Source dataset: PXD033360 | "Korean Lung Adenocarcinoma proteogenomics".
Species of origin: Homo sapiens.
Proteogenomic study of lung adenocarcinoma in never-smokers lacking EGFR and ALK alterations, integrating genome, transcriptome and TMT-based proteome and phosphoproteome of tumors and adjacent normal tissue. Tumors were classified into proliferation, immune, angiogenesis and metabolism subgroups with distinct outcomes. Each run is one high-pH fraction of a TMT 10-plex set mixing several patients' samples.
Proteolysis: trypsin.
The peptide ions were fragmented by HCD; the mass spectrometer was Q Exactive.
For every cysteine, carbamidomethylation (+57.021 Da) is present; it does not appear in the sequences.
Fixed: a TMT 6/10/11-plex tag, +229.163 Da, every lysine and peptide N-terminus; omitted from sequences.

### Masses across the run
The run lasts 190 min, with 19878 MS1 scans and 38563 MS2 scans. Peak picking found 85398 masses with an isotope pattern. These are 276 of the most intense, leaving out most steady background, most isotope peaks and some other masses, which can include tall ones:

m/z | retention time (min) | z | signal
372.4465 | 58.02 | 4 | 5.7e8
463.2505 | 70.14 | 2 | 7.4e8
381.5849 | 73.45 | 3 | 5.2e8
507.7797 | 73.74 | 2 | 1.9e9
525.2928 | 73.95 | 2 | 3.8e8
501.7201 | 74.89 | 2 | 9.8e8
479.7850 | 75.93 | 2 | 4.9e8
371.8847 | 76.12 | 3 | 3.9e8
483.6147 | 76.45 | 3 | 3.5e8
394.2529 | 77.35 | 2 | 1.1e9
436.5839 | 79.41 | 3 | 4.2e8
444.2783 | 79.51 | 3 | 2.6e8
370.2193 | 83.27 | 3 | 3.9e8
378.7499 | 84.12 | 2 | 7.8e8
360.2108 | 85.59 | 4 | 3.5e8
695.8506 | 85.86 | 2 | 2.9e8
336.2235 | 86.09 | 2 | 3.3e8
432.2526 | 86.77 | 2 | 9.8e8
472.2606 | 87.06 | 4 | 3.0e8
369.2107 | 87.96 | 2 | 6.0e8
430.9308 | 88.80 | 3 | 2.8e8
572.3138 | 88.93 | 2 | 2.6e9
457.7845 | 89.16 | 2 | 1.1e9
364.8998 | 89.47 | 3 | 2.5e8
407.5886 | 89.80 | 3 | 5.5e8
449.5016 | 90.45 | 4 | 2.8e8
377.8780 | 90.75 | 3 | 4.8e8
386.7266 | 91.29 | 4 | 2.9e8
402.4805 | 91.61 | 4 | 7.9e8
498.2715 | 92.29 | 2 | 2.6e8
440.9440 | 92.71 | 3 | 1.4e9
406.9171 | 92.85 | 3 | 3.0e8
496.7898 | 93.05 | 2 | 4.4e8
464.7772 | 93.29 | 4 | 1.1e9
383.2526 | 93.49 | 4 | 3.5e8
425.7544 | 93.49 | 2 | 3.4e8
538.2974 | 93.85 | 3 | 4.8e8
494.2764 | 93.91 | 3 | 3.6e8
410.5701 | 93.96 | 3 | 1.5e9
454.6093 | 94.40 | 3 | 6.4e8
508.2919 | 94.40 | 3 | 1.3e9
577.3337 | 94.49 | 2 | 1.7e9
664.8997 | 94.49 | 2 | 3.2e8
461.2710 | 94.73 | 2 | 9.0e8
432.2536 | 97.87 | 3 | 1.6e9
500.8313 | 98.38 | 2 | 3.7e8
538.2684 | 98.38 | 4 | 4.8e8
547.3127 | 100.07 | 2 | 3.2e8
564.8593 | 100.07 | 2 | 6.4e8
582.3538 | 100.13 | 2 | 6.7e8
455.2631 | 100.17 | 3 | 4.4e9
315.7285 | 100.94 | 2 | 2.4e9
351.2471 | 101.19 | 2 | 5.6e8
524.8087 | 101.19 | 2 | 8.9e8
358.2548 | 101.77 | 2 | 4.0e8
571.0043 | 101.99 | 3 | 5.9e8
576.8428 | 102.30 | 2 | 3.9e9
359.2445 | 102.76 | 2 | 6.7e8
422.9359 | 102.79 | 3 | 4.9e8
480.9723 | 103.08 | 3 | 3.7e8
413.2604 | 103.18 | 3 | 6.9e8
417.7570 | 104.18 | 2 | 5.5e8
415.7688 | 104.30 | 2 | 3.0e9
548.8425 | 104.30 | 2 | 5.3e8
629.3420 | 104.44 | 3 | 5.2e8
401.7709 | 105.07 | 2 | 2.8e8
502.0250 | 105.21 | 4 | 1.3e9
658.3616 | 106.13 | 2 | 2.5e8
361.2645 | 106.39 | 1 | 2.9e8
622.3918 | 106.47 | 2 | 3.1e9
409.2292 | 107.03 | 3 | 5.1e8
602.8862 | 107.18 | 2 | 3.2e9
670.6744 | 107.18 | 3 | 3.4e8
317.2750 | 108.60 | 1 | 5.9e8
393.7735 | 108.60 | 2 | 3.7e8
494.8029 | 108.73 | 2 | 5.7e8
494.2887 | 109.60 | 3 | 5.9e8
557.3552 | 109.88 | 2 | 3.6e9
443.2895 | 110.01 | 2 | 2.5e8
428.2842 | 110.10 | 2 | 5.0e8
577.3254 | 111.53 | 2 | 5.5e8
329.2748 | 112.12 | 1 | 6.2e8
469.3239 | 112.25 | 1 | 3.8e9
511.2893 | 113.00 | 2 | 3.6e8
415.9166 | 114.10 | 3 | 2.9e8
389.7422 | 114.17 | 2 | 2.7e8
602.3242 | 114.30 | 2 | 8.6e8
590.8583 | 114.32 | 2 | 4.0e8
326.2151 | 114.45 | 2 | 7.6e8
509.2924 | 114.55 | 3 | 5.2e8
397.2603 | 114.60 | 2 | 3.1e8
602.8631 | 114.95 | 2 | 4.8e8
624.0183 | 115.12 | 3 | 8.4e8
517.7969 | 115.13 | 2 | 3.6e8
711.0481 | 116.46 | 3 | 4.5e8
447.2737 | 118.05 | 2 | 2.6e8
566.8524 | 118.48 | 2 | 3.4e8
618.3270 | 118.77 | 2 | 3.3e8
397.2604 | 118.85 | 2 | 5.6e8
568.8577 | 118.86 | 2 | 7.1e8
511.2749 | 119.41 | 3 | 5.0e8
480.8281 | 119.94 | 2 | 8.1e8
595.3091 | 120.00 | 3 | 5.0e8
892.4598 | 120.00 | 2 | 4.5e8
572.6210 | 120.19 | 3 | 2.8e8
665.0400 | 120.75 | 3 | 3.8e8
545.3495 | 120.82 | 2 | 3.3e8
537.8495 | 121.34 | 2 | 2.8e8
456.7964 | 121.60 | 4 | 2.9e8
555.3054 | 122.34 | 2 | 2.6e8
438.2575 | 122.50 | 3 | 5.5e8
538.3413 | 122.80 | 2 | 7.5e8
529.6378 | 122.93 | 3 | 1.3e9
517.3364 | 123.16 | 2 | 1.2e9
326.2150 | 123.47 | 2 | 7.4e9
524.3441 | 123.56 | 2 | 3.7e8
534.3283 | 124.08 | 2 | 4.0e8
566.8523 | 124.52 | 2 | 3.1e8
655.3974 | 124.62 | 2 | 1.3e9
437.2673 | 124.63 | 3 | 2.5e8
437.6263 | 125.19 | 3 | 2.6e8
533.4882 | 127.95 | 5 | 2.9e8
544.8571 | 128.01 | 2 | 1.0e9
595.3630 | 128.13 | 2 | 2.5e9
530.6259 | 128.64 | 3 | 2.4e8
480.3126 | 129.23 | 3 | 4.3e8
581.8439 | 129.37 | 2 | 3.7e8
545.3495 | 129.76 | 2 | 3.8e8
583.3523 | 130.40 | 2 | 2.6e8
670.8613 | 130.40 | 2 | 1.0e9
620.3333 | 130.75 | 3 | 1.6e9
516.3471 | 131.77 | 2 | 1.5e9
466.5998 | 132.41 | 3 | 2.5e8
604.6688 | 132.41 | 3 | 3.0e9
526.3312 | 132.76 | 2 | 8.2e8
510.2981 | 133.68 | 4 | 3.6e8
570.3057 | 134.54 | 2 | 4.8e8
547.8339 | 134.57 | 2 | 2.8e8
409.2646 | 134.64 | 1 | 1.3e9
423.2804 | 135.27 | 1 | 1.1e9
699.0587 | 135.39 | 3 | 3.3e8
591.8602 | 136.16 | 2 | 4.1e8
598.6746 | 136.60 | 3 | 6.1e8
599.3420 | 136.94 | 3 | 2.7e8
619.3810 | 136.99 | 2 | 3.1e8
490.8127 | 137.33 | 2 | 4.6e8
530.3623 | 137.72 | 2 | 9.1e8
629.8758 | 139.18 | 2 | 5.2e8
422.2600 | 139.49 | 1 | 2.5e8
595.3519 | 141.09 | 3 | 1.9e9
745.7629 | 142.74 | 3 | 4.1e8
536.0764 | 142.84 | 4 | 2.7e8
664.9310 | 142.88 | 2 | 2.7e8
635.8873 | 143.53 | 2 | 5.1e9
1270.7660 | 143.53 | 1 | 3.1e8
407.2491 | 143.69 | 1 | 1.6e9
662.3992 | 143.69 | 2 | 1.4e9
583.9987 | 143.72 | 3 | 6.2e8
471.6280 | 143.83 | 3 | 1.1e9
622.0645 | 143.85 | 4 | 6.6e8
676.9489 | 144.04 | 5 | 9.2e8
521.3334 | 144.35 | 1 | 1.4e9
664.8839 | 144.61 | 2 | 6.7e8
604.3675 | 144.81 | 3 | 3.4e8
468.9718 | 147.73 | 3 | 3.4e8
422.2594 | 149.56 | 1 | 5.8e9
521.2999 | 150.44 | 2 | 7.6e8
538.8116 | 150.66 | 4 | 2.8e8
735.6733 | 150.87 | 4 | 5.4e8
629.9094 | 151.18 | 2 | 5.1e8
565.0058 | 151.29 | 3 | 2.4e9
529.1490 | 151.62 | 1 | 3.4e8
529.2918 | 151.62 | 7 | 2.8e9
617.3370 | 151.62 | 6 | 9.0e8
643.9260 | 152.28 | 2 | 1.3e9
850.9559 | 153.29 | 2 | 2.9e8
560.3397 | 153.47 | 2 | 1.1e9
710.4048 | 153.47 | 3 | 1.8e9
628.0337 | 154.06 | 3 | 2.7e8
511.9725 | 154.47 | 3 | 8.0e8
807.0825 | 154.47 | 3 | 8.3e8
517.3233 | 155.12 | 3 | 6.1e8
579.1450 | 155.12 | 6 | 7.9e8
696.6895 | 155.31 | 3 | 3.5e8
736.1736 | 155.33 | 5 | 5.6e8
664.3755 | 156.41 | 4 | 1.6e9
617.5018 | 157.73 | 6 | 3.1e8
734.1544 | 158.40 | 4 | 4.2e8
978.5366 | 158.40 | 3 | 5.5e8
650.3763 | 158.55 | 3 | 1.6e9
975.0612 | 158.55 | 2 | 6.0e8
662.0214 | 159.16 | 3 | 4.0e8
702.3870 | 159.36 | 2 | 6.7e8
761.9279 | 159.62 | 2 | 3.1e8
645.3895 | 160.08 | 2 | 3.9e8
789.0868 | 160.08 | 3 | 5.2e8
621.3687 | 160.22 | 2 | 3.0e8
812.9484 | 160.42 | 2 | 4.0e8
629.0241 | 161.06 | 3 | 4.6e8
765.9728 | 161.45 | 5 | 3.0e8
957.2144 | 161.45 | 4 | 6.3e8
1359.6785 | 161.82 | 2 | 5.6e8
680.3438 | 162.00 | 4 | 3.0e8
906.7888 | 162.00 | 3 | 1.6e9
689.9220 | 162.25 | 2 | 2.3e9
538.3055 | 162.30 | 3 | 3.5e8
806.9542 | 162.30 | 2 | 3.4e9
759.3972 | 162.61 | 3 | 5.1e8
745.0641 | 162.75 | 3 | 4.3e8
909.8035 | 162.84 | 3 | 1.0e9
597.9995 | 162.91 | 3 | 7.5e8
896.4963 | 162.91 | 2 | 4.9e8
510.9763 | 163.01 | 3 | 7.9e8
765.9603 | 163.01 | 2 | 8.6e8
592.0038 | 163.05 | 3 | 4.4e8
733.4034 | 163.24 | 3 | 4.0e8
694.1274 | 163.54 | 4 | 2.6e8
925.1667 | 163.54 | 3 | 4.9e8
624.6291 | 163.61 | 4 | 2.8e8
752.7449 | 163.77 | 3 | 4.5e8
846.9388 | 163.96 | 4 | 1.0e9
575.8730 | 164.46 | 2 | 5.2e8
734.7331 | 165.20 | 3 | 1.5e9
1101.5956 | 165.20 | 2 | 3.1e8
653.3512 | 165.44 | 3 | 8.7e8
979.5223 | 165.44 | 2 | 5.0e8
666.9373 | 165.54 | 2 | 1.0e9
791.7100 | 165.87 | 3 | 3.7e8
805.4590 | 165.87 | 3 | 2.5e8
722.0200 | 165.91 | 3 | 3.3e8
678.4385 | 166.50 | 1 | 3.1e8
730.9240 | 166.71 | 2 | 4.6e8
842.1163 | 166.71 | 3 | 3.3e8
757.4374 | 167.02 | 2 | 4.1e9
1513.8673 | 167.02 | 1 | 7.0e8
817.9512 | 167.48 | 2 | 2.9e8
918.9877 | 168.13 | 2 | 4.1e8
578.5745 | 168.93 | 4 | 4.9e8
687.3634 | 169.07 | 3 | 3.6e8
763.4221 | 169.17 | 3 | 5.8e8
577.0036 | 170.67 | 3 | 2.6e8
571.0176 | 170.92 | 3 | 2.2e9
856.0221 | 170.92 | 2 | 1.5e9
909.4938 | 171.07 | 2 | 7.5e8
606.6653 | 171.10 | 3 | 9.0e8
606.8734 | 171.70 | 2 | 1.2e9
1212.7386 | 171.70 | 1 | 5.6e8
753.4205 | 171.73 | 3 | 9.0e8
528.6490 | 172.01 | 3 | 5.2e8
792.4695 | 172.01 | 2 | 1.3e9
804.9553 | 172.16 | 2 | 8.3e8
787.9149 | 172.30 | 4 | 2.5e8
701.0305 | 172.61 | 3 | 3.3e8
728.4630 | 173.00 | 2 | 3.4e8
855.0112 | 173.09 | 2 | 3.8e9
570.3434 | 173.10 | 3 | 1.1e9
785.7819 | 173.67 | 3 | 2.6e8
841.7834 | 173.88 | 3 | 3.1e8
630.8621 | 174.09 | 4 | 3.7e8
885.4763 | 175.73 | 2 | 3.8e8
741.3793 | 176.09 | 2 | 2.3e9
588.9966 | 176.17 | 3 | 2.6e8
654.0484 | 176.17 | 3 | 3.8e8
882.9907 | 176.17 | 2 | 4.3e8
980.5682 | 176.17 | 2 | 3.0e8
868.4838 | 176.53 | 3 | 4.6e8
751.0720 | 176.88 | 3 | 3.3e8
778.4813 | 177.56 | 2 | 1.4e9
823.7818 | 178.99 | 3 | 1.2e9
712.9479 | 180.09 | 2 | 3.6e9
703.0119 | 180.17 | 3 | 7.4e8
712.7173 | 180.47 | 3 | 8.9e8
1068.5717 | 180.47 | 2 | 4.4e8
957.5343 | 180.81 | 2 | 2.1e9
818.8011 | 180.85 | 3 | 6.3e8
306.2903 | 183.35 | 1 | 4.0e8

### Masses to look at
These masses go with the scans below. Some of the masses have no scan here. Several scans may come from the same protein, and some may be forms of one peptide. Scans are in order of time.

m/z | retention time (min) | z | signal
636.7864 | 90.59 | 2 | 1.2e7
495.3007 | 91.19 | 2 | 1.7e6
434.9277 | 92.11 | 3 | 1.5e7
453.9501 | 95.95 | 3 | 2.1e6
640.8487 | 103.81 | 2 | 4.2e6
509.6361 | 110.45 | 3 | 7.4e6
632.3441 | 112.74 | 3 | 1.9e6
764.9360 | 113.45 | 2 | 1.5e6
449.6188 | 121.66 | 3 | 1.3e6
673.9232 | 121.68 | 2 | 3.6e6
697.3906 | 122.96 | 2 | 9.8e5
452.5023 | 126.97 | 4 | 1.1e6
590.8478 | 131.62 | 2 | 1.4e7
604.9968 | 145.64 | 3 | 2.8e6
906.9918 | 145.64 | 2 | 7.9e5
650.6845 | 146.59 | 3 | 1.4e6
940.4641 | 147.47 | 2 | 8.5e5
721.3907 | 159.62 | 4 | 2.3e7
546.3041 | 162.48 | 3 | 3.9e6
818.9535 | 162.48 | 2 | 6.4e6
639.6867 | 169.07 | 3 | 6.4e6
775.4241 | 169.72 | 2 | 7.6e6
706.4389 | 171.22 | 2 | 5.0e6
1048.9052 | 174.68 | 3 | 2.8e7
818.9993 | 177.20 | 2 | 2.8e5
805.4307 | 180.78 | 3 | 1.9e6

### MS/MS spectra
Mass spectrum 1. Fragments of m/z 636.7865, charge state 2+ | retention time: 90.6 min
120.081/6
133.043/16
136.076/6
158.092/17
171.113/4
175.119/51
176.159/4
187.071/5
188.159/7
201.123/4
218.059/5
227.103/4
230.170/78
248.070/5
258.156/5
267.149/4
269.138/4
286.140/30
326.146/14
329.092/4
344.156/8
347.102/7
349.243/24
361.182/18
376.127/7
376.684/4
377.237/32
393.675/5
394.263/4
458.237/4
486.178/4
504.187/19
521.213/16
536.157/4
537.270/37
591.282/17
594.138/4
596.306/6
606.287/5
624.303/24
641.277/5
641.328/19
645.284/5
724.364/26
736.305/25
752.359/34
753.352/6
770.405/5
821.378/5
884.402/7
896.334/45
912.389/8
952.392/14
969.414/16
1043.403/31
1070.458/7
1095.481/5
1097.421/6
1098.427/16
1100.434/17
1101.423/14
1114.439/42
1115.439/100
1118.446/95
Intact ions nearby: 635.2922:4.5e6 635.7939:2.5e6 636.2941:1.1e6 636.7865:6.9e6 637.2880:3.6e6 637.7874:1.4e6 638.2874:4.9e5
Possible identities:
  FCSQCGER, 99%
Protein: E3 ubiquitin-protein ligase RNF213 (RNF213, Q63HN8)
Peak labels: F immonium 120.081, C(cam) immonium 133.043, y1-NH3 158.092, y1 175.119, intact tag 230.170, internal CGE-H2O 329.092, y3-NH3 344.156, internal CGE 347.102, a1 349.243, y3 361.182, internal CSQ 376.127, b1 377.237, y4-NH3 504.187, y4 521.213, internal CSQC 536.157, b2 537.270, a3 596.306, b3-H2O 606.287, b3 624.303, a4 724.364, y6 736.305, b4 752.359, y7 896.334, b5 912.389, b6-NH3 952.392, b6 969.414

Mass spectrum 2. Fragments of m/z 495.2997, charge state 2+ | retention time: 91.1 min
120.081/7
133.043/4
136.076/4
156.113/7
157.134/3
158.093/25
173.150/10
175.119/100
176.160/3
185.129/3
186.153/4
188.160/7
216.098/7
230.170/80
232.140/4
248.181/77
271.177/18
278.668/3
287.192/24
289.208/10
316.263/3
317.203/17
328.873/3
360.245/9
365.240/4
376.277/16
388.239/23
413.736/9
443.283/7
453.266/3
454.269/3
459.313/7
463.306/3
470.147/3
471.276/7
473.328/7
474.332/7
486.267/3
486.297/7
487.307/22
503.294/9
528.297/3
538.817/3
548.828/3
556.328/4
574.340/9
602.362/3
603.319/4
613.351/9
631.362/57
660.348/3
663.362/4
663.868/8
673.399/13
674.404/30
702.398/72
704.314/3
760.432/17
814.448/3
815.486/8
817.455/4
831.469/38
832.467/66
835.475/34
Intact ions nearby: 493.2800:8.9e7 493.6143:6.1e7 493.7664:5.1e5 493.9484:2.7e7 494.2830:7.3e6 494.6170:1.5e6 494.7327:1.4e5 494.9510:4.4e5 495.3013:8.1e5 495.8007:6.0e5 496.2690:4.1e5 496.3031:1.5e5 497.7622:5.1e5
Possible identities:
  SAVSGAIR, 99%
Protein: Protein unc-13 homolog B (UNC13B, O14795) (or a close relative)
Peak labels: internal AI-CO 157.134, y1-NH3 158.093, y1 175.119, internal AI 185.129, internal SGA 216.098, intact tag 230.170, y2-NH3 271.177, a1 289.208, b1 317.203, a2 360.245, b2 388.239, a3 459.313, y5-NH3 486.267, precursor-H2O^2 486.297, b3 487.307, y5 503.294, b4-H2O 556.328, b4 574.340, y6 602.362, b5-H2O 613.351, b5 631.362, y7 673.399, a6 674.404, b6 702.398, b7 815.486

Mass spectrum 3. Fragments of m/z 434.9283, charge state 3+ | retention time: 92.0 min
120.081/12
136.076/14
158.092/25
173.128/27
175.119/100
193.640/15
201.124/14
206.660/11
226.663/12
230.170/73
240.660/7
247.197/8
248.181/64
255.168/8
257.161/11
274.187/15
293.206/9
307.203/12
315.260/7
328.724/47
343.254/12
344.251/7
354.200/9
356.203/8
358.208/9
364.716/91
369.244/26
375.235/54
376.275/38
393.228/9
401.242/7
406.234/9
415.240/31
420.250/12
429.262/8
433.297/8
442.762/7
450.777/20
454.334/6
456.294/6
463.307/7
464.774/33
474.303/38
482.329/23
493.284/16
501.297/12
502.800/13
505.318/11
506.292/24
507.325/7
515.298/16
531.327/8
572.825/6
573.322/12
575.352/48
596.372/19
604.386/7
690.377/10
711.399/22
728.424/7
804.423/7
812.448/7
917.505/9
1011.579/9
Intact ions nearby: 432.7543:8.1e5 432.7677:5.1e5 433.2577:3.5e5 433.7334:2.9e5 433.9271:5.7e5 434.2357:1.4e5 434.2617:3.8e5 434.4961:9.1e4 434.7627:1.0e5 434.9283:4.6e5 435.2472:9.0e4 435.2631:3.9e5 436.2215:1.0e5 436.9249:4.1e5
Possible identities:
  RLNDTVTVR, 99%
Protein: E3 ubiquitin-protein ligase RNF213 (RNF213, Q63HN8)
Peak labels: y1-NH3 158.092, internal TV-CO 173.128, y1 175.119, b1^2 193.640, internal TV 201.124, intact tag 230.170, y2-NH3 257.161, y2 274.187, b3^2 307.203, b4-NH3^2 356.203, y3-NH3 358.208, b4^2 364.716, y3 375.235, internal TVTV 401.242, b5-H2O^2 406.234, b5^2 415.240, y4-H2O 456.294, b6^2 464.774, y4 474.303, b2-NH3 482.329, b7-H2O^2 506.292, b7^2 515.298, y5 575.352, b3-NH3 596.372, y6 690.377, b4-NH3 711.399, b4 728.424, y7 804.423, b5-NH3 812.448, y8 917.505, b7-H2O 1011.579

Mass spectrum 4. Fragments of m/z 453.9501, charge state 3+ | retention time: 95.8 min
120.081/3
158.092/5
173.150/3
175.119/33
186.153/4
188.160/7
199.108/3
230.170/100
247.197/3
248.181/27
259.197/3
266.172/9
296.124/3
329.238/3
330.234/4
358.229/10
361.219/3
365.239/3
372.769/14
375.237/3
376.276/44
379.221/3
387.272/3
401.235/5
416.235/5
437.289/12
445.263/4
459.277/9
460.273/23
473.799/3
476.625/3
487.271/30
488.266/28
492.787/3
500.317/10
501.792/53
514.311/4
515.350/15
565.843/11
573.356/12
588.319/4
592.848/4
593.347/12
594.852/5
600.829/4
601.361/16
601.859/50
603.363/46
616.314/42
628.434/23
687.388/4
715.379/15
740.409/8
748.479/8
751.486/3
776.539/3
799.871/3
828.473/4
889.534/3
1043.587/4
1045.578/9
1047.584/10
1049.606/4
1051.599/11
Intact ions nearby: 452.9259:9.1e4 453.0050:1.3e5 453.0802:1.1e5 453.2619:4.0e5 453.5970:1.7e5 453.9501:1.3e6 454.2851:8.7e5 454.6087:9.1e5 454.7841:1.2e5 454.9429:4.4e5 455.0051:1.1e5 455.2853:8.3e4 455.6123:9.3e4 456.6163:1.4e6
Possible identities:
  QEEVLRK, 85%
Protein: Endoribonuclease Dicer (DICER1, Q9UPY3)
Peak labels: intact tag 230.170, a1 330.234, b1 358.229, y4^2 372.769, y1 376.276, y5^2 437.289, a2 459.277, b2 487.271, b6^2 492.787, y2-NH3 515.350, a3 588.319, b3 616.314, y3-NH3 628.434, a4 687.388, b4 715.379, b5 828.473

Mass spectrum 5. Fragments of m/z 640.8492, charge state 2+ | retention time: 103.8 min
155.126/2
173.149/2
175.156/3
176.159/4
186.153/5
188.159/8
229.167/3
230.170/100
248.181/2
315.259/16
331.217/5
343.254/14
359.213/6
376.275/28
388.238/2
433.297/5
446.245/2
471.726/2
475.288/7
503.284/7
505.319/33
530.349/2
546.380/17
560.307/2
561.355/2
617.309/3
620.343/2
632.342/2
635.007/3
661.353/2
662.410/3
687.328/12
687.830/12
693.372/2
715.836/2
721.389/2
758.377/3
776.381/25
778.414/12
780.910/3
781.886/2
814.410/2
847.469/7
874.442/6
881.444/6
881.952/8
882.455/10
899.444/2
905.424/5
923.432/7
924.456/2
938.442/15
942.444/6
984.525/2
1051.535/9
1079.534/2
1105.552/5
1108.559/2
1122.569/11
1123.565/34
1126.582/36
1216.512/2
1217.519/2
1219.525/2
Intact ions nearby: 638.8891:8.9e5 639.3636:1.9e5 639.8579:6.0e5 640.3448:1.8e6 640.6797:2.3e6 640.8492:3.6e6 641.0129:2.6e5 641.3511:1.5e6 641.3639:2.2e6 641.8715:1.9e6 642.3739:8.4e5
Possible identities:
  LCGTDEK, 99%
Protein: E3 ubiquitin-protein ligase RNF213 (RNF213, Q63HN8)
Peak labels: intact tag 230.170, a1 315.259, b1 343.254, y1 376.275, a2 475.288, b2 503.284, y2 505.319, b3 560.307, y3 620.343, precursor-NH3^2 632.342, b4 661.353, y4 721.389, b5-H2O 758.377, b5 776.381, y5 778.414, b6 905.424, y6 938.442

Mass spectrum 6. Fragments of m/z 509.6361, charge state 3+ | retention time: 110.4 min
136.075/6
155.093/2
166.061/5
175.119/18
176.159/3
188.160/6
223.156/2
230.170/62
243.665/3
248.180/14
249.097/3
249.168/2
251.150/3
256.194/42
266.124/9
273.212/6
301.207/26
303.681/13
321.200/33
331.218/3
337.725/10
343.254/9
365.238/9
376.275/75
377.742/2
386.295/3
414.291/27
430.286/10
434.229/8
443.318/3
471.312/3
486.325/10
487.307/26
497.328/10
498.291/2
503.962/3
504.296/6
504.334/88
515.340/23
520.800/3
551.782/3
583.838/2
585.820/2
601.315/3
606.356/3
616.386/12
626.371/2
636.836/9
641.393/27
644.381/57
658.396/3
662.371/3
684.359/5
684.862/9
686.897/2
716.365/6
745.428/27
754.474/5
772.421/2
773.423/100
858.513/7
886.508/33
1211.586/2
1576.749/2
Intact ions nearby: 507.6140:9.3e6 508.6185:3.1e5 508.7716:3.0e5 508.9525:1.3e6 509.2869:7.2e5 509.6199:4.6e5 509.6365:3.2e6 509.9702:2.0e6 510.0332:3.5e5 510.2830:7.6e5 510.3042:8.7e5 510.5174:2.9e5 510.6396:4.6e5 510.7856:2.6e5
Possible identities:
  ALTEELHQK, 99%
Protein: E3 ubiquitin-protein ligase RNF213 (RNF213, Q63HN8)
Peak labels: internal LH-CO 223.156, intact tag 230.170, internal LH 251.150, internal HQ 266.124, a1 273.212, b1 301.207, y3^2 321.200, y1 376.275, y4^2 377.742, a2 386.295, b2 414.291, y2-H2O 486.325, y2-NH3 487.307, b3-H2O 497.328, precursor-NH3^3 503.962, y2 504.334, b3 515.340, a4 616.386, b4-H2O 626.371, y3 641.393, b4 644.381, a5 745.428, y4 754.474, b5 773.423, a6 858.513, b6 886.508

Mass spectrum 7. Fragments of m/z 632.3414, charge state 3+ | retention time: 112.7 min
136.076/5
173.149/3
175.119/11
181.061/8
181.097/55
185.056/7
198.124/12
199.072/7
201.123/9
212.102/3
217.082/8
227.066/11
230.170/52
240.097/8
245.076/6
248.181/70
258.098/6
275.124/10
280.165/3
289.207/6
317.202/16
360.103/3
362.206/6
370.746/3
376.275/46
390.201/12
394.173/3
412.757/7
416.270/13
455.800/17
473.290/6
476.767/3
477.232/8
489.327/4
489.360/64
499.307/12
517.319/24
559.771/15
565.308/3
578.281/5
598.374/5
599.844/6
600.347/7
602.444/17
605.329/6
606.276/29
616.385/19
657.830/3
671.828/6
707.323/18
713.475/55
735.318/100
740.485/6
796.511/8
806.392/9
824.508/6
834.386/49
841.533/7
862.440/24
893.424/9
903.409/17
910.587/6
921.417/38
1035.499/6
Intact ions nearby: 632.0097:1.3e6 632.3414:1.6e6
Possible identities:
  CSEEVSPM[Oxidation]QLIK, 99%
Protein: E3 ubiquitin-protein ligase RNF213 (RNF213, Q63HN8)
Peak labels: internal SE-H2O 199.072, internal SE 217.082, intact tag 230.170, a1 362.206, y1 376.275, b1 390.201, b2 477.232, y2 489.360, a3 578.281, y3 602.444, b3 606.276, a4 707.323, y4-NH3 713.475, b4 735.318, a5 806.392, b5 834.386, a6 893.424, b6-H2O 903.409, y6-CH4SO 910.587, b6 921.417

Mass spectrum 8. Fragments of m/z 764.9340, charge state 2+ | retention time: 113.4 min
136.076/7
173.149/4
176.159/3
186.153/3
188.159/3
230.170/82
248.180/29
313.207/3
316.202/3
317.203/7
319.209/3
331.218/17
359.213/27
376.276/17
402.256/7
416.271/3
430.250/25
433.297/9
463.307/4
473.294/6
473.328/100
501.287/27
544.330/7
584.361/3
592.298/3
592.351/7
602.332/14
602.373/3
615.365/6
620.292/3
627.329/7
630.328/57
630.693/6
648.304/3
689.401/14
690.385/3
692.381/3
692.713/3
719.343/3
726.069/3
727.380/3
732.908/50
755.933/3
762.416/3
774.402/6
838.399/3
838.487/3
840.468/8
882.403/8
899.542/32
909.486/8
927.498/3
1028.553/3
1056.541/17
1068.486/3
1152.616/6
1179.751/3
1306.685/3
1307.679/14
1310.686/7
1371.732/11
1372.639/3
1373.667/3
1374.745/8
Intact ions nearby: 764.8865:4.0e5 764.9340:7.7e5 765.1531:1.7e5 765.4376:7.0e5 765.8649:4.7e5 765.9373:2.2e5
Possible identities:
  EAAEPLSEPK, 99%
Protein: E3 ubiquitin-protein ligase RNF213 (RNF213, Q63HN8)
Peak labels: intact tag 230.170, a1 331.218, b1 359.213, y1 376.276, a2 402.256, b2 430.250, a3 473.294, y2 473.328, b3 501.287, y3-H2O 584.361, a4 602.332, y3 602.373, b4 630.328, y4 689.401, b5 727.380, precursor-H2O^2 755.933, b6 840.468, y6 899.542, b7-H2O 909.486, b7 927.498, b8 1056.541

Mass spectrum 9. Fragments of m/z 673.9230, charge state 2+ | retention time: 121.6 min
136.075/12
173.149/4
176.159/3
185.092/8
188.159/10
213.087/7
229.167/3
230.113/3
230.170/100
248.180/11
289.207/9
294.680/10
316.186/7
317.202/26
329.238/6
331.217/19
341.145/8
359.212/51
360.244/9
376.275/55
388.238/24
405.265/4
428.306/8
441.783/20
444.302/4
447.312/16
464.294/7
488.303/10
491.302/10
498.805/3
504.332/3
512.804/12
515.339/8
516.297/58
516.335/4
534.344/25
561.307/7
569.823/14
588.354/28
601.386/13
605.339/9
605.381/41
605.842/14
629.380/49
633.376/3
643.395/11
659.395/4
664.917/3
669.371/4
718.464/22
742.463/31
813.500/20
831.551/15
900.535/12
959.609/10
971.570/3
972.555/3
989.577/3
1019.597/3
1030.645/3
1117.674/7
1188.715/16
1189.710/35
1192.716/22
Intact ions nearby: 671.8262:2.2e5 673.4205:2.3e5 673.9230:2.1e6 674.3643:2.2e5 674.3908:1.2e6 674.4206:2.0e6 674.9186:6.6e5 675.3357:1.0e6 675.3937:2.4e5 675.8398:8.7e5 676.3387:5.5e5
Possible identities:
  SAQLIASAK, 99%
Protein: E3 ubiquitin-protein ligase RNF213 (RNF213, Q63HN8)
Peak labels: internal ASA 230.113, intact tag 230.170, a1 289.207, y4-NH3^2 294.680, b1 317.202, a2 360.244, y1 376.275, b2 388.238, y2 447.312, a3 488.303, b3 516.297, y3-H2O 516.335, y3 534.344, y4-NH3 588.354, a4 601.386, y4 605.381, b4 629.380, precursor-H2O^2 664.917, y5 718.464, b5 742.463, b6 813.500, y6 831.551, b7 900.535, y7 959.609, b8 971.570, y8 1030.645

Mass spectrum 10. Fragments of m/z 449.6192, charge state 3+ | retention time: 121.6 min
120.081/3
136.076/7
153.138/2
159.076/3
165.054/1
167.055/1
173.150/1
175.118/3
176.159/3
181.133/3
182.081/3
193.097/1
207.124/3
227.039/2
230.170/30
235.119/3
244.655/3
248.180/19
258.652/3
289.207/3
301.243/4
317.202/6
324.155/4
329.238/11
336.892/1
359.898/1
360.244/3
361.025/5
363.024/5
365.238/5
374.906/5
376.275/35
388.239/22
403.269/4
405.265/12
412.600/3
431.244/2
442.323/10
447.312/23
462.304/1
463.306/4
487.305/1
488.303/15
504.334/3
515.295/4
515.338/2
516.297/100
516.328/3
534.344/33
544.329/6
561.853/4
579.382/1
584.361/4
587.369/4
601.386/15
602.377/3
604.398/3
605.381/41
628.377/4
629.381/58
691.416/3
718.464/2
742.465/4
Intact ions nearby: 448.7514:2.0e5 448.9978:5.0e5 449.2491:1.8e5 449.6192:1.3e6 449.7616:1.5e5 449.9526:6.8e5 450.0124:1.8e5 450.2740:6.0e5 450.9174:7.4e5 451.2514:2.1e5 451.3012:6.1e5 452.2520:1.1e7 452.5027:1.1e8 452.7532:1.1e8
Same neutral mass as scan 9, in a different charge state and at about the same time. The peaks in common include scan 9's b3, b4, b5, y1, y2, y3, y4 and y5.
Possible identities:
  SAQLIASAK, 99%
Protein: E3 ubiquitin-protein ligase RNF213 (RNF213, Q63HN8)
Peak labels: internal AS 159.076, intact tag 230.170, a1 289.207, b1 317.202, a2 360.244, y1 376.275, b2 388.239, y2 447.312, a3 488.303, b3 516.297, y3-H2O 516.328, y3 534.344, y4-H2O 587.369, a4 601.386, y4 605.381, b4 629.381, y5 718.464, b5 742.465

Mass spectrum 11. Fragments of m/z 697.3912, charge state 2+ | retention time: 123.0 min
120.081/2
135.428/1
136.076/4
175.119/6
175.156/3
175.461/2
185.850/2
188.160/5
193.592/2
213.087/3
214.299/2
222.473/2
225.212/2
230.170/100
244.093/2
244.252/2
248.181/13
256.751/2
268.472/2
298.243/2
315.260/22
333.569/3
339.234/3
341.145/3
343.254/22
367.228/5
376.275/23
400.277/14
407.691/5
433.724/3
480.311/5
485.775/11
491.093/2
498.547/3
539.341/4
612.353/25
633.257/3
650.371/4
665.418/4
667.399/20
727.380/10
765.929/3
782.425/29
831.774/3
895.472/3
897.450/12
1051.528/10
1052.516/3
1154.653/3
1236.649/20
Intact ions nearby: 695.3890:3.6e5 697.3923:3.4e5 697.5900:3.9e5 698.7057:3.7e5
Possible identities:
  LGPN[Deamidated]DQYK, 99%
Protein: Cytochrome c oxidase subunit NDUFA4 (NDUFA4, O00483)
Peak labels: Y immonium 136.076, internal PN[Deamidated] 213.087, intact tag 230.170, internal DQ 244.093, a1 315.260, b1 343.254, y1 376.275, b2 400.277, y2 539.341, b4 612.353, y3-NH3 650.371, y3 667.399, b5 727.380, y4 782.425, y5 897.450, y7 1051.528

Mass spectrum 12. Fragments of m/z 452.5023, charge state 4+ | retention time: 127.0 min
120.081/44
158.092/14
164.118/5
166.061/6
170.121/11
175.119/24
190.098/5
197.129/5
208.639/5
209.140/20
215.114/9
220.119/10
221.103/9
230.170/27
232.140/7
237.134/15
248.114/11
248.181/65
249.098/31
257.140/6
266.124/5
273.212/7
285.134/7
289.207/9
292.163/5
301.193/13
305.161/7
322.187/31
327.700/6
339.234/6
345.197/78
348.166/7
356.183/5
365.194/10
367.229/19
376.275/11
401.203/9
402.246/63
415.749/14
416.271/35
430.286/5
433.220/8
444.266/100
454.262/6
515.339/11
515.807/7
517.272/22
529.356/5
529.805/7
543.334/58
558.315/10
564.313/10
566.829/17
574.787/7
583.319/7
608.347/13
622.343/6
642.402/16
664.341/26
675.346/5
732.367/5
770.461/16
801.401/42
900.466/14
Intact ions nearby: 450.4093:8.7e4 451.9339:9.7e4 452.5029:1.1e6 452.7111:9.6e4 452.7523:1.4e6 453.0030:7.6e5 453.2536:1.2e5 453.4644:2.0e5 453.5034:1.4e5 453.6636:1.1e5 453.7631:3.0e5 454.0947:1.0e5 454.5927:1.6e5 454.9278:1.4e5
Possible identities:
  DVVVQHVHFDGLGR, 99%
Protein: Sorting and assembly machinery component 50 homolog (SAMM50, Q9Y512)
Peak labels: F immonium 120.081, y1-NH3 158.092, y1 175.119, internal HV-CO 209.140, y2-NH3 215.114, intact tag 230.170, y2 232.140, internal HV 237.134, internal HF-CO 257.140, internal QH 266.124, internal HF 285.134, b1 345.197, internal VQH 365.194, y7^2 401.203, y4 402.246, a2 416.271, b2 444.266, b6^2 454.262, a3 515.339, y5 517.272, b3 543.334, y10-NH3^2 574.787, b4 642.402, y6 664.341, b5 770.461, y7 801.401, y8 900.466

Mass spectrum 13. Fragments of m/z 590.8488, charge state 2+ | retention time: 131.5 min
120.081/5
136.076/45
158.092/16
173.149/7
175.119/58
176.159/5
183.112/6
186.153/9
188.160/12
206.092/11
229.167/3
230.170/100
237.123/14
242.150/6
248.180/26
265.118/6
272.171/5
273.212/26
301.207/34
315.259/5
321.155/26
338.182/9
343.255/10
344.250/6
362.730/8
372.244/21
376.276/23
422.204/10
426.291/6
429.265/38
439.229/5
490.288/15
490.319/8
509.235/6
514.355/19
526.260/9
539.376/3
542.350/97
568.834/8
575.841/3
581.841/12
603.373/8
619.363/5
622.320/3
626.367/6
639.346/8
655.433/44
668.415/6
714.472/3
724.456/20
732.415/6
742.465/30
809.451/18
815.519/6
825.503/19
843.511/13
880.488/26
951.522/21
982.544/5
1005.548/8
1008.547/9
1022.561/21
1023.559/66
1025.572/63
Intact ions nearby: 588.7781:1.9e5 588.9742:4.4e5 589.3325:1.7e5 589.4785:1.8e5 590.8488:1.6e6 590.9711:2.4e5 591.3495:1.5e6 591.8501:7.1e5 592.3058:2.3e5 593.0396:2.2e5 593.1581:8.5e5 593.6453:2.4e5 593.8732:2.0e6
Possible identities:
  AAGLLSTYR, 99%
Protein: Collagen alpha-1(XV) chain (COL15A1, P39059)
Peak labels: Y immonium 136.076, y1-NH3 158.092, y1 175.119, intact tag 230.170, internal TY-CO 237.123, internal AGL 242.150, internal TY 265.118, a1 273.212, b1 301.207, y2-NH3 321.155, y2 338.182, a2 344.250, b2 372.244, y3-NH3 422.204, b3 429.265, y3 439.229, y4-NH3 509.235, a4 514.355, y4 526.260, b4 542.350, precursor-H2O^2 581.841, y5-NH3 622.320, y5 639.346, b5 655.433, a6 714.472, b6-H2O 724.456, b6 742.465, y7 809.451, a7 815.519, b7-H2O 825.503, b7 843.511, y8 880.488

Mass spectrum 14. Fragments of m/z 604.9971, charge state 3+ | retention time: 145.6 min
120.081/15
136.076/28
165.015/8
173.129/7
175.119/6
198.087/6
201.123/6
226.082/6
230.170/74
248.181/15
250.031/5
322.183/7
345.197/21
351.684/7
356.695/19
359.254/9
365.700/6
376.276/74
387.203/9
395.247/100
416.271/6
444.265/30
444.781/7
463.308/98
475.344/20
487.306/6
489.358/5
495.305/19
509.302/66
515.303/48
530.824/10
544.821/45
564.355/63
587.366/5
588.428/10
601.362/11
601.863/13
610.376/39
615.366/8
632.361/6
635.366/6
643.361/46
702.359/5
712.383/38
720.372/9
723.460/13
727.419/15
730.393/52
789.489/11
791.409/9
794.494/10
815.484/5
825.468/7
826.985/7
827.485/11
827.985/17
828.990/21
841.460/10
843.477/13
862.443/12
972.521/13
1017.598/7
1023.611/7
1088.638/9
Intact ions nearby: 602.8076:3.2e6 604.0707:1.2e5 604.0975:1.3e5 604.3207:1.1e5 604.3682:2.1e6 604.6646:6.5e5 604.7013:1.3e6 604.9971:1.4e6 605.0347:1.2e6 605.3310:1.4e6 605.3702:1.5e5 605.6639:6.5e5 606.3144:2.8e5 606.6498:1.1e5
Possible identities:
  DVAQSLENYTSK, 99%
Protein: Trafficking protein particle complex subunit 9 (TRAPPC9, Q96Q05)
Peak labels: Y immonium 136.076, internal SL-CO 173.129, internal SL 201.123, intact tag 230.170, b1 345.197, y1 376.276, a2 416.271, b2 444.265, y2 463.308, a3 487.306, b3 515.303, y3 564.355, a4 615.366, b4 643.361, b5-H2O 712.383, y4 727.419, b5 730.393, a6 815.484, b6-H2O 825.468, y5 841.460, b6 843.477, b7 972.521
Probable co-eluting peptide: KSDVEAIFSK (3+), giving y3 610.376, y4 723.460, b3 789.489, y5 794.494, b5 1017.598, b6 1088.638

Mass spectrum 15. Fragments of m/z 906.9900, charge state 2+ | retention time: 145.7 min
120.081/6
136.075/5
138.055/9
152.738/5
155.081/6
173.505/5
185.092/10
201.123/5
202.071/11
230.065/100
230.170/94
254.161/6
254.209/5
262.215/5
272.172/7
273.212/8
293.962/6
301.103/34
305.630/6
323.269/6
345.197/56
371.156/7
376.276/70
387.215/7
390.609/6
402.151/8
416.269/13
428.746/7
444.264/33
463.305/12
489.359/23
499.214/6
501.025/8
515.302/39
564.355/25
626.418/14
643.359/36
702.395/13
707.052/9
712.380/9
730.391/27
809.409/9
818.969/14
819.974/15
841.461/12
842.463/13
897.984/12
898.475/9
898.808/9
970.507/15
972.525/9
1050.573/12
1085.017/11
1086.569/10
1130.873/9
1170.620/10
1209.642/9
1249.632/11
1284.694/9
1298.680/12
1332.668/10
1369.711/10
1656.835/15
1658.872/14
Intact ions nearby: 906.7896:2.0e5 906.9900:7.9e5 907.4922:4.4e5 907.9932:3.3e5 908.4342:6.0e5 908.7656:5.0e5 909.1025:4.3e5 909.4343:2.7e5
Same neutral mass as scan 14, at another charge and at about the same time. Shared peaks include that scan's b3, b4, b5, b7, y1, y2, y3 and y5.
Possible identities:
  DVAQSLENYTSK, 99%
Protein: Trafficking protein particle complex subunit 9 (TRAPPC9, Q96Q05)
Peak labels: Y immonium 136.075, internal SL 201.123, intact tag 230.170, b1 345.197, y1 376.276, a2 416.269, b2 444.264, y2 463.305, b3 515.302, y3 564.355, b4 643.359, a5 702.395, b5-H2O 712.380, b5 730.391, y5 841.461, precursor-H2O^2 897.984, precursor-NH3^2 898.475, y6 970.507, b7 972.525, b8 1086.569, y8 1170.620, b9 1249.632, y9 1298.680, b10-H2O 1332.668, y10 1369.711

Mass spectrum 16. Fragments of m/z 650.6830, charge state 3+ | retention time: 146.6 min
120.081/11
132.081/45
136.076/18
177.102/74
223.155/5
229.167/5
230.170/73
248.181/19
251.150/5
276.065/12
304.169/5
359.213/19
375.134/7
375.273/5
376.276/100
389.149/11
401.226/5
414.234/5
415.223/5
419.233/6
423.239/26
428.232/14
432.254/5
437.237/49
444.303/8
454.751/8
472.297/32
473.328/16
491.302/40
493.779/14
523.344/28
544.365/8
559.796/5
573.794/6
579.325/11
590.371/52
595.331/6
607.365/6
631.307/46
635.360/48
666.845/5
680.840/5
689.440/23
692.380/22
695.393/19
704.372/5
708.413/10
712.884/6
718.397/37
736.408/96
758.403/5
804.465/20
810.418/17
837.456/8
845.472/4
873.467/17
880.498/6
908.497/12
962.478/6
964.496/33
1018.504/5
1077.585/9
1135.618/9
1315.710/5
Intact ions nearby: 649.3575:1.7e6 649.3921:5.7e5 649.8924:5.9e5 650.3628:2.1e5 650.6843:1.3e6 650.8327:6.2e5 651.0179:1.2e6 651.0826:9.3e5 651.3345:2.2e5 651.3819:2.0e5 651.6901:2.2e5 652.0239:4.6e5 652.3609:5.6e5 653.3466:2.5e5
Possible identities:
  ELYTHLCDVVDK, 99%
Protein: Zinc finger ZZ-type and EF-hand domain-containing protein 1 (ZZEF1, O43149)
Peak labels: Y immonium 136.076, internal HL-CO 223.155, intact tag 230.170, internal HL 251.150, internal CD 276.065, b1 359.213, internal CDV 375.134, y1 376.276, internal LCD 389.149, b5-H2O^2 428.232, b5^2 437.237, a2 444.303, b2 472.297, y2 491.302, b6^2 493.779, b7^2 573.794, y3 590.371, a3 607.365, b8^2 631.307, b3 635.360, b9^2 680.840, y4 689.440, a4 708.413, b4-H2O 718.397, b4 736.408, y5 804.465, a5 845.472, b5 873.467, y6 964.496, y7 1077.585

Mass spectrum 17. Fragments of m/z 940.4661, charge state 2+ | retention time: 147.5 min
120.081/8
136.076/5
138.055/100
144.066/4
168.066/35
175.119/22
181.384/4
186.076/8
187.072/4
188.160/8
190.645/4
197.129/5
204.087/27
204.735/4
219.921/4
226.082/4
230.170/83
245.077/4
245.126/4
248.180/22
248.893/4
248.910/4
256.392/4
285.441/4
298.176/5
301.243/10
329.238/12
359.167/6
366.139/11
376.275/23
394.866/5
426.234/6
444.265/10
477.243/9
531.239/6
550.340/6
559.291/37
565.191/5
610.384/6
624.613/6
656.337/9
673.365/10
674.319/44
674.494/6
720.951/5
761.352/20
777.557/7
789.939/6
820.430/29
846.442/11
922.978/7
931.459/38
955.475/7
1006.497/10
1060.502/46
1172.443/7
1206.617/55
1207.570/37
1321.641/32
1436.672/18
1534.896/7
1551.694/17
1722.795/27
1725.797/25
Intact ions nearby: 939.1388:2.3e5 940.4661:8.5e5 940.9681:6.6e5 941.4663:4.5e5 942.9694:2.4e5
Possible identities:
  VDDDSLGEFPVTNSR, 99%
Protein: Zinc finger protein ubi-d4 (DPF2, Q92785)
Peak labels: F immonium 120.081, y1 175.119, internal GE 187.072, internal PV 197.129, intact tag 230.170, y2-NH3 245.126, internal PVT 298.176, a1 301.243, b1 329.238, y3-NH3 359.167, b2 444.265, y4 477.243, b3 559.291, y6-NH3 656.337, y6 673.365, b4 674.319, b5 761.352, y7 820.430, b7 931.459, y9 1006.497, b8 1060.502, y11 1206.617, b9 1207.570, y12 1321.641, y13 1436.672, y14 1551.694

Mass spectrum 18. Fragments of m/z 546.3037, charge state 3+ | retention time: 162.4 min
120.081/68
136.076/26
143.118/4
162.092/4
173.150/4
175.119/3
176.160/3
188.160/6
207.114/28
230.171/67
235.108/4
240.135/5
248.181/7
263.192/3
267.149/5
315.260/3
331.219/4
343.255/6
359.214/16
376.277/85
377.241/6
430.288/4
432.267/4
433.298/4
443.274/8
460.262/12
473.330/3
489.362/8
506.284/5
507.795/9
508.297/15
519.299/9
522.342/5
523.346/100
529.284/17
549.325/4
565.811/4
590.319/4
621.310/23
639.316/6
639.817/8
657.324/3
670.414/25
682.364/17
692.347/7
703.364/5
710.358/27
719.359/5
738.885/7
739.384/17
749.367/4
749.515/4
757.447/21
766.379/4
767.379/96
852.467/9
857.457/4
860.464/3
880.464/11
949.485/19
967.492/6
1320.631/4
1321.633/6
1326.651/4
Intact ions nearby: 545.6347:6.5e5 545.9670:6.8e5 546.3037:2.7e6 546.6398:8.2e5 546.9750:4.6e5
Possible identities:
  ETSYGLSFFK, 99%
Protein: Sorting and assembly machinery component 50 homolog (SAMM50, Q9Y512)
Peak labels: F immonium 120.081, Y immonium 136.076, internal SF-CO 207.114, intact tag 230.171, internal SF 235.108, a1 331.219, b1 359.214, y1 376.277, a2 432.267, b2 460.262, a3 519.299, y2 523.346, b3-H2O 529.284, y3 670.414, a4 682.364, b4-H2O 692.347, b4 710.358, a5 739.384, b5-H2O 749.367, y4 757.447, b5 767.379, a6 852.467, b6 880.464, b7-H2O 949.485, b7 967.492

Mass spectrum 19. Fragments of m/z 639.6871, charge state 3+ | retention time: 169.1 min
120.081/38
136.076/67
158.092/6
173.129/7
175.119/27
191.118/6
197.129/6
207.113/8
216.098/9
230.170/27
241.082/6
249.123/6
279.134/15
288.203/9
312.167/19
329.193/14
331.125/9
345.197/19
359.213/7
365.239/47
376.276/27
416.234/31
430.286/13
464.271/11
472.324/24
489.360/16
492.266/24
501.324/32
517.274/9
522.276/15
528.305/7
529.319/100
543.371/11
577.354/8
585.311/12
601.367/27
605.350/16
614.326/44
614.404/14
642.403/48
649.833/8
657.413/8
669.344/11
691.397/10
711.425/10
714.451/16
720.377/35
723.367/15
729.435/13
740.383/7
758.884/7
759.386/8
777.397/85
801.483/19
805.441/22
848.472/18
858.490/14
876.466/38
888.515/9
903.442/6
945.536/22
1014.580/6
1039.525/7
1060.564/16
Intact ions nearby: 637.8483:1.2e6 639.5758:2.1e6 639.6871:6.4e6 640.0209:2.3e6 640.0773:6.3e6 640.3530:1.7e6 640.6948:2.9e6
Possible identities:
  EGLISQDGSSLEALLR, 99%
Protein: Zinc finger protein ubi-d4 (DPF2, Q92785)
Peak labels: y1-NH3 158.092, y1 175.119, intact tag 230.170, y2 288.203, internal SQD 331.125, b1 359.213, b2 416.234, y9-H2O^2 464.271, y4 472.324, a3 501.324, y10-NH3^2 522.276, b3 529.319, y5 601.367, a4 614.404, b4 642.403, b5-H2O 711.425, y6 714.451, b5 729.435, y7 801.483, y8 888.515, y9 945.536, y10 1060.564

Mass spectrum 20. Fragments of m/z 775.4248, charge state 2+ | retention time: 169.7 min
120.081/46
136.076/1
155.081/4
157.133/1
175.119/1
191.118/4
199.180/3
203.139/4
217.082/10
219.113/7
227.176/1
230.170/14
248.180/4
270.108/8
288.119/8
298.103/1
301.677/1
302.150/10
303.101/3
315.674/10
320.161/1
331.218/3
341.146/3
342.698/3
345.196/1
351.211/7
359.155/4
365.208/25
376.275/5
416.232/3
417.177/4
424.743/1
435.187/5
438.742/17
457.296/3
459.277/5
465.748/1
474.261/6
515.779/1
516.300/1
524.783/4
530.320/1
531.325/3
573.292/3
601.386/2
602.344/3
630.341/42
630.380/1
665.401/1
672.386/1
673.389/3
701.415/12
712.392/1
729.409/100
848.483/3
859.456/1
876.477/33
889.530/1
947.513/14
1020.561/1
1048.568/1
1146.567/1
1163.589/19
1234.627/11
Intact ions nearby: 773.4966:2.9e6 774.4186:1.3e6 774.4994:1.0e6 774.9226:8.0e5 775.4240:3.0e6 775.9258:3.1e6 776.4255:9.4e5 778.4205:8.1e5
Possible identities:
  TQGNVFATDAILA, 99%
Protein: Eukaryotic translation initiation factor 3 subunit D (EIF3D, O15371)
Peak labels: F immonium 120.081, internal FA-CO 191.118, internal IL-CO 199.180, y2 203.139, internal TD 217.082, internal FA 219.113, internal IL 227.176, intact tag 230.170, internal ATD-H2O 270.108, internal ATD 288.119, internal FAT-H2O 302.150, internal FAT 320.161, b1 331.218, internal ATDA 359.155, internal FATD 435.187, b2 459.277, b3 516.300, a4 602.344, b4 630.341, a5 701.415, b5 729.409, a6 848.483, b6-NH3 859.456, b6 876.477, b7 947.513, a8 1020.561, b8 1048.568, b9-NH3 1146.567, b9 1163.589, b10 1234.627

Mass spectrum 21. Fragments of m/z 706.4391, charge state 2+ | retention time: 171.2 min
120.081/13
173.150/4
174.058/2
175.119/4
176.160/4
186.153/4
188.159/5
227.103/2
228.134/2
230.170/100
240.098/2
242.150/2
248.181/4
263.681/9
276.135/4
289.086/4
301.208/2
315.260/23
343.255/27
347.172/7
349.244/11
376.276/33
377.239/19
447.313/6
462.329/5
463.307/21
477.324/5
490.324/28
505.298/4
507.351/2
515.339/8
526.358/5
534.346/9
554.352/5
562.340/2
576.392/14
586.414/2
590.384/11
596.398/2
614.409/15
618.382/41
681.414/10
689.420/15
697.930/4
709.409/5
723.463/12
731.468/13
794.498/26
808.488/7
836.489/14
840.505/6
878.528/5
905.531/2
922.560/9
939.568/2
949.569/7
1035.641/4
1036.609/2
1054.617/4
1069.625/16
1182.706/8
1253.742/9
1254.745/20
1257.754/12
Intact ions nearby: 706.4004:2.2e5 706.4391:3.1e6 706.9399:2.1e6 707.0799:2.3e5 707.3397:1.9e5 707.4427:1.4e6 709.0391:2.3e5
Possible identities:
  IFQAFLSK, 99%
Protein: Plexin-C1 (PLXNC1, O60486)
Peak labels: F immonium 120.081, intact tag 230.170, internal FQ 276.135, a1 315.260, b1 343.255, internal FQA 347.172, y1 376.276, a2 462.329, y2 463.307, b2 490.324, y3 576.392, a3 590.384, b3 618.382, b4 689.420, precursor-NH3^2 697.930, y4 723.463, y5 794.498, a5 808.488, b5 836.489, y6-NH3 905.531, y6 922.560, b6 949.569, b7 1036.609, y7 1069.625

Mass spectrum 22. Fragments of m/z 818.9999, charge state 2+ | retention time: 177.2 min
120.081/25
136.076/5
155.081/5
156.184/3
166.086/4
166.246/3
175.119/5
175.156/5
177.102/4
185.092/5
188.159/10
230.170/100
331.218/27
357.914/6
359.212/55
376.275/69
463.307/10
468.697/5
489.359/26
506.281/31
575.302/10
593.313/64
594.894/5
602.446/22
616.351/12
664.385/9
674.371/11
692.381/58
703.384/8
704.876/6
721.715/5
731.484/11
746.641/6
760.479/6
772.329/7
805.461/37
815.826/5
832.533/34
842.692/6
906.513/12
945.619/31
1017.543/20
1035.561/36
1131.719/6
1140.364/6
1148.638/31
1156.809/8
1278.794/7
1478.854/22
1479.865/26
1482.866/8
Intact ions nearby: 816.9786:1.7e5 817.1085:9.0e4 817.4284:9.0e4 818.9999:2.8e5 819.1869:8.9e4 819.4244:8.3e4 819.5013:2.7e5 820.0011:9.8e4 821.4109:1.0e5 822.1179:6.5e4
Possible identities:
  EFSVLTELLK, 99%
Protein: Zinc finger ZZ-type and EF-hand domain-containing protein 1 (ZZEF1, O43149)
Peak labels: F immonium 120.081, intact tag 230.170, a1 331.218, b1 359.212, y1 376.275, y2 489.359, b2 506.281, b3-H2O 575.302, b3 593.313, y3 602.446, a4 664.385, b4-H2O 674.371, b4 692.381, y4 731.484, b5 805.461, y5 832.533, b6 906.513, y6 945.619, b7-H2O 1017.543, b7 1035.561, y8 1131.719, b8 1148.638, y9 1278.794

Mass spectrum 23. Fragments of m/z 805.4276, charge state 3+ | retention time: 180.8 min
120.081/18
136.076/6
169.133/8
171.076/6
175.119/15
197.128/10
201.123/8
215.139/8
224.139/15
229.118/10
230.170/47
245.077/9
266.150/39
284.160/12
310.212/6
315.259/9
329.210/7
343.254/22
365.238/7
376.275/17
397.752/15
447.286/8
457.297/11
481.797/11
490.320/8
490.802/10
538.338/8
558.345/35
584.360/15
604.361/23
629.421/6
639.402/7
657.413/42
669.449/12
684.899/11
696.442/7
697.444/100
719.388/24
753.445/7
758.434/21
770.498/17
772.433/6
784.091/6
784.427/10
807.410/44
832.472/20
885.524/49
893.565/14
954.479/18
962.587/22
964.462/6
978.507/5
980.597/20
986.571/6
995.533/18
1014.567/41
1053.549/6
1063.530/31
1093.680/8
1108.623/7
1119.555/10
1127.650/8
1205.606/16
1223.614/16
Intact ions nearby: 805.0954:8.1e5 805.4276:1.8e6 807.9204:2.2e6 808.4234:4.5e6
Possible identities:
  LNTVLDELSM[Oxidation]VFGNSFQVR, 99%
Protein: Protein unc-13 homolog B (UNC13B, O14795)
Peak labels: F immonium 120.081, y1 175.119, intact tag 230.170, a1 315.259, b1 343.254, b2 457.297, b3 558.345, a4 629.421, b4-H2O 639.402, b4 657.413, b5 770.498, precursor-CH4SO^3 784.091, precursor-CH4SO^3 iso1 784.427, y7 807.410, b6 885.524, y8 954.479, a7 986.571, b7 1014.567, y9 1053.549, b8 1127.650, y11-CH4SO 1223.614

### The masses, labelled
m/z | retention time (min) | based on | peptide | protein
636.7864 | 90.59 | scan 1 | FCSQCGER | RNF213
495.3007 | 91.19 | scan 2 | SAVSGAIR | UNC13B (or a close relative)
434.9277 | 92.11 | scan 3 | RLNDTVTVR | RNF213
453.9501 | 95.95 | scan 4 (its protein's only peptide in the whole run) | QEEVLRK | DICER1 (rests on one peptide)
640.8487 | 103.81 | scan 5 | LCGTDEK | RNF213
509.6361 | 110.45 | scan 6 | ALTEELHQK | RNF213
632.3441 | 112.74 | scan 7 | CSEEVSPM[Oxidation]QLIK | RNF213
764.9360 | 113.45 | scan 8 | EAAEPLSEPK | RNF213
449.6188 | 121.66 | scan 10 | SAQLIASAK | RNF213
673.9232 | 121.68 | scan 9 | SAQLIASAK | RNF213
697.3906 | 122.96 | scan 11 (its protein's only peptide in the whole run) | LGPN[Deamidated]DQYK | NDUFA4 (rests on one peptide)
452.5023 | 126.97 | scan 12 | DVVVQHVHFDGLGR | SAMM50
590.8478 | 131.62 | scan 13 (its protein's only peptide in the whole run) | AAGLLSTYR | COL15A1 (rests on one peptide)
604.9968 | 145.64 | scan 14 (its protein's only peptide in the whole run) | DVAQSLENYTSK | TRAPPC9 (rests on one peptide)
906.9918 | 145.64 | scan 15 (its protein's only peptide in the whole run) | DVAQSLENYTSK | TRAPPC9 (rests on one peptide)
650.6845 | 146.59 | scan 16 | ELYTHLCDVVDK | ZZEF1
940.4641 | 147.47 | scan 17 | VDDDSLGEFPVTNSR | DPF2
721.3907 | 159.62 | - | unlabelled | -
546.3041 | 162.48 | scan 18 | ETSYGLSFFK | SAMM50
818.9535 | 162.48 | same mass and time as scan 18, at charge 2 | ETSYGLSFFK | SAMM50
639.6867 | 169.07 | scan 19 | EGLISQDGSSLEALLR | DPF2
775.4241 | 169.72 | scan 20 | TQGNVFATDAILA | EIF3D
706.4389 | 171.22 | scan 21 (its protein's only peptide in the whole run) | IFQAFLSK | PLXNC1 (rests on one peptide)
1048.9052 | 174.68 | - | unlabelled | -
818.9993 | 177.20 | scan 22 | EFSVLTELLK | ZZEF1
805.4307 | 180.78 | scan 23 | LNTVLDELSM[Oxidation]VFGNSFQVR | UNC13B

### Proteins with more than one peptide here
- Scans 1, 3, 5, 6, 7, 8, 9 and 10: 7 peptides of E3 ubiquitin-protein ligase RNF213 (RNF213, Q63HN8). These scans cover residues 17-24, 1063-1069, 1190-1198, 1239-1248, 3008-3019, 3241-3249 and 3387-3395 of its 5207 residues.
- Scans 2 and 23: 2 peptides of Protein unc-13 homolog B (UNC13B, O14795). These scans cover residues 716-723 and 1211-1229 of its 1591 residues. 1 of the peptides could also come from a close relative.
- Scans 12 and 18: 2 peptides of Sorting and assembly machinery component 50 homolog (SAMM50, Q9Y512). These scans cover residues 44-57 and 169-178 of its 469 residues.
- Scans 16 and 22: 2 peptides of Zinc finger ZZ-type and EF-hand domain-containing protein 1 (ZZEF1, O43149). These scans cover residues 830-841 and 1057-1066 of its 2961 residues.
- Scans 17 and 19: 2 peptides of Zinc finger protein ubi-d4 (DPF2, Q92785). These scans cover residues 109-124 and 138-152 of its 391 residues.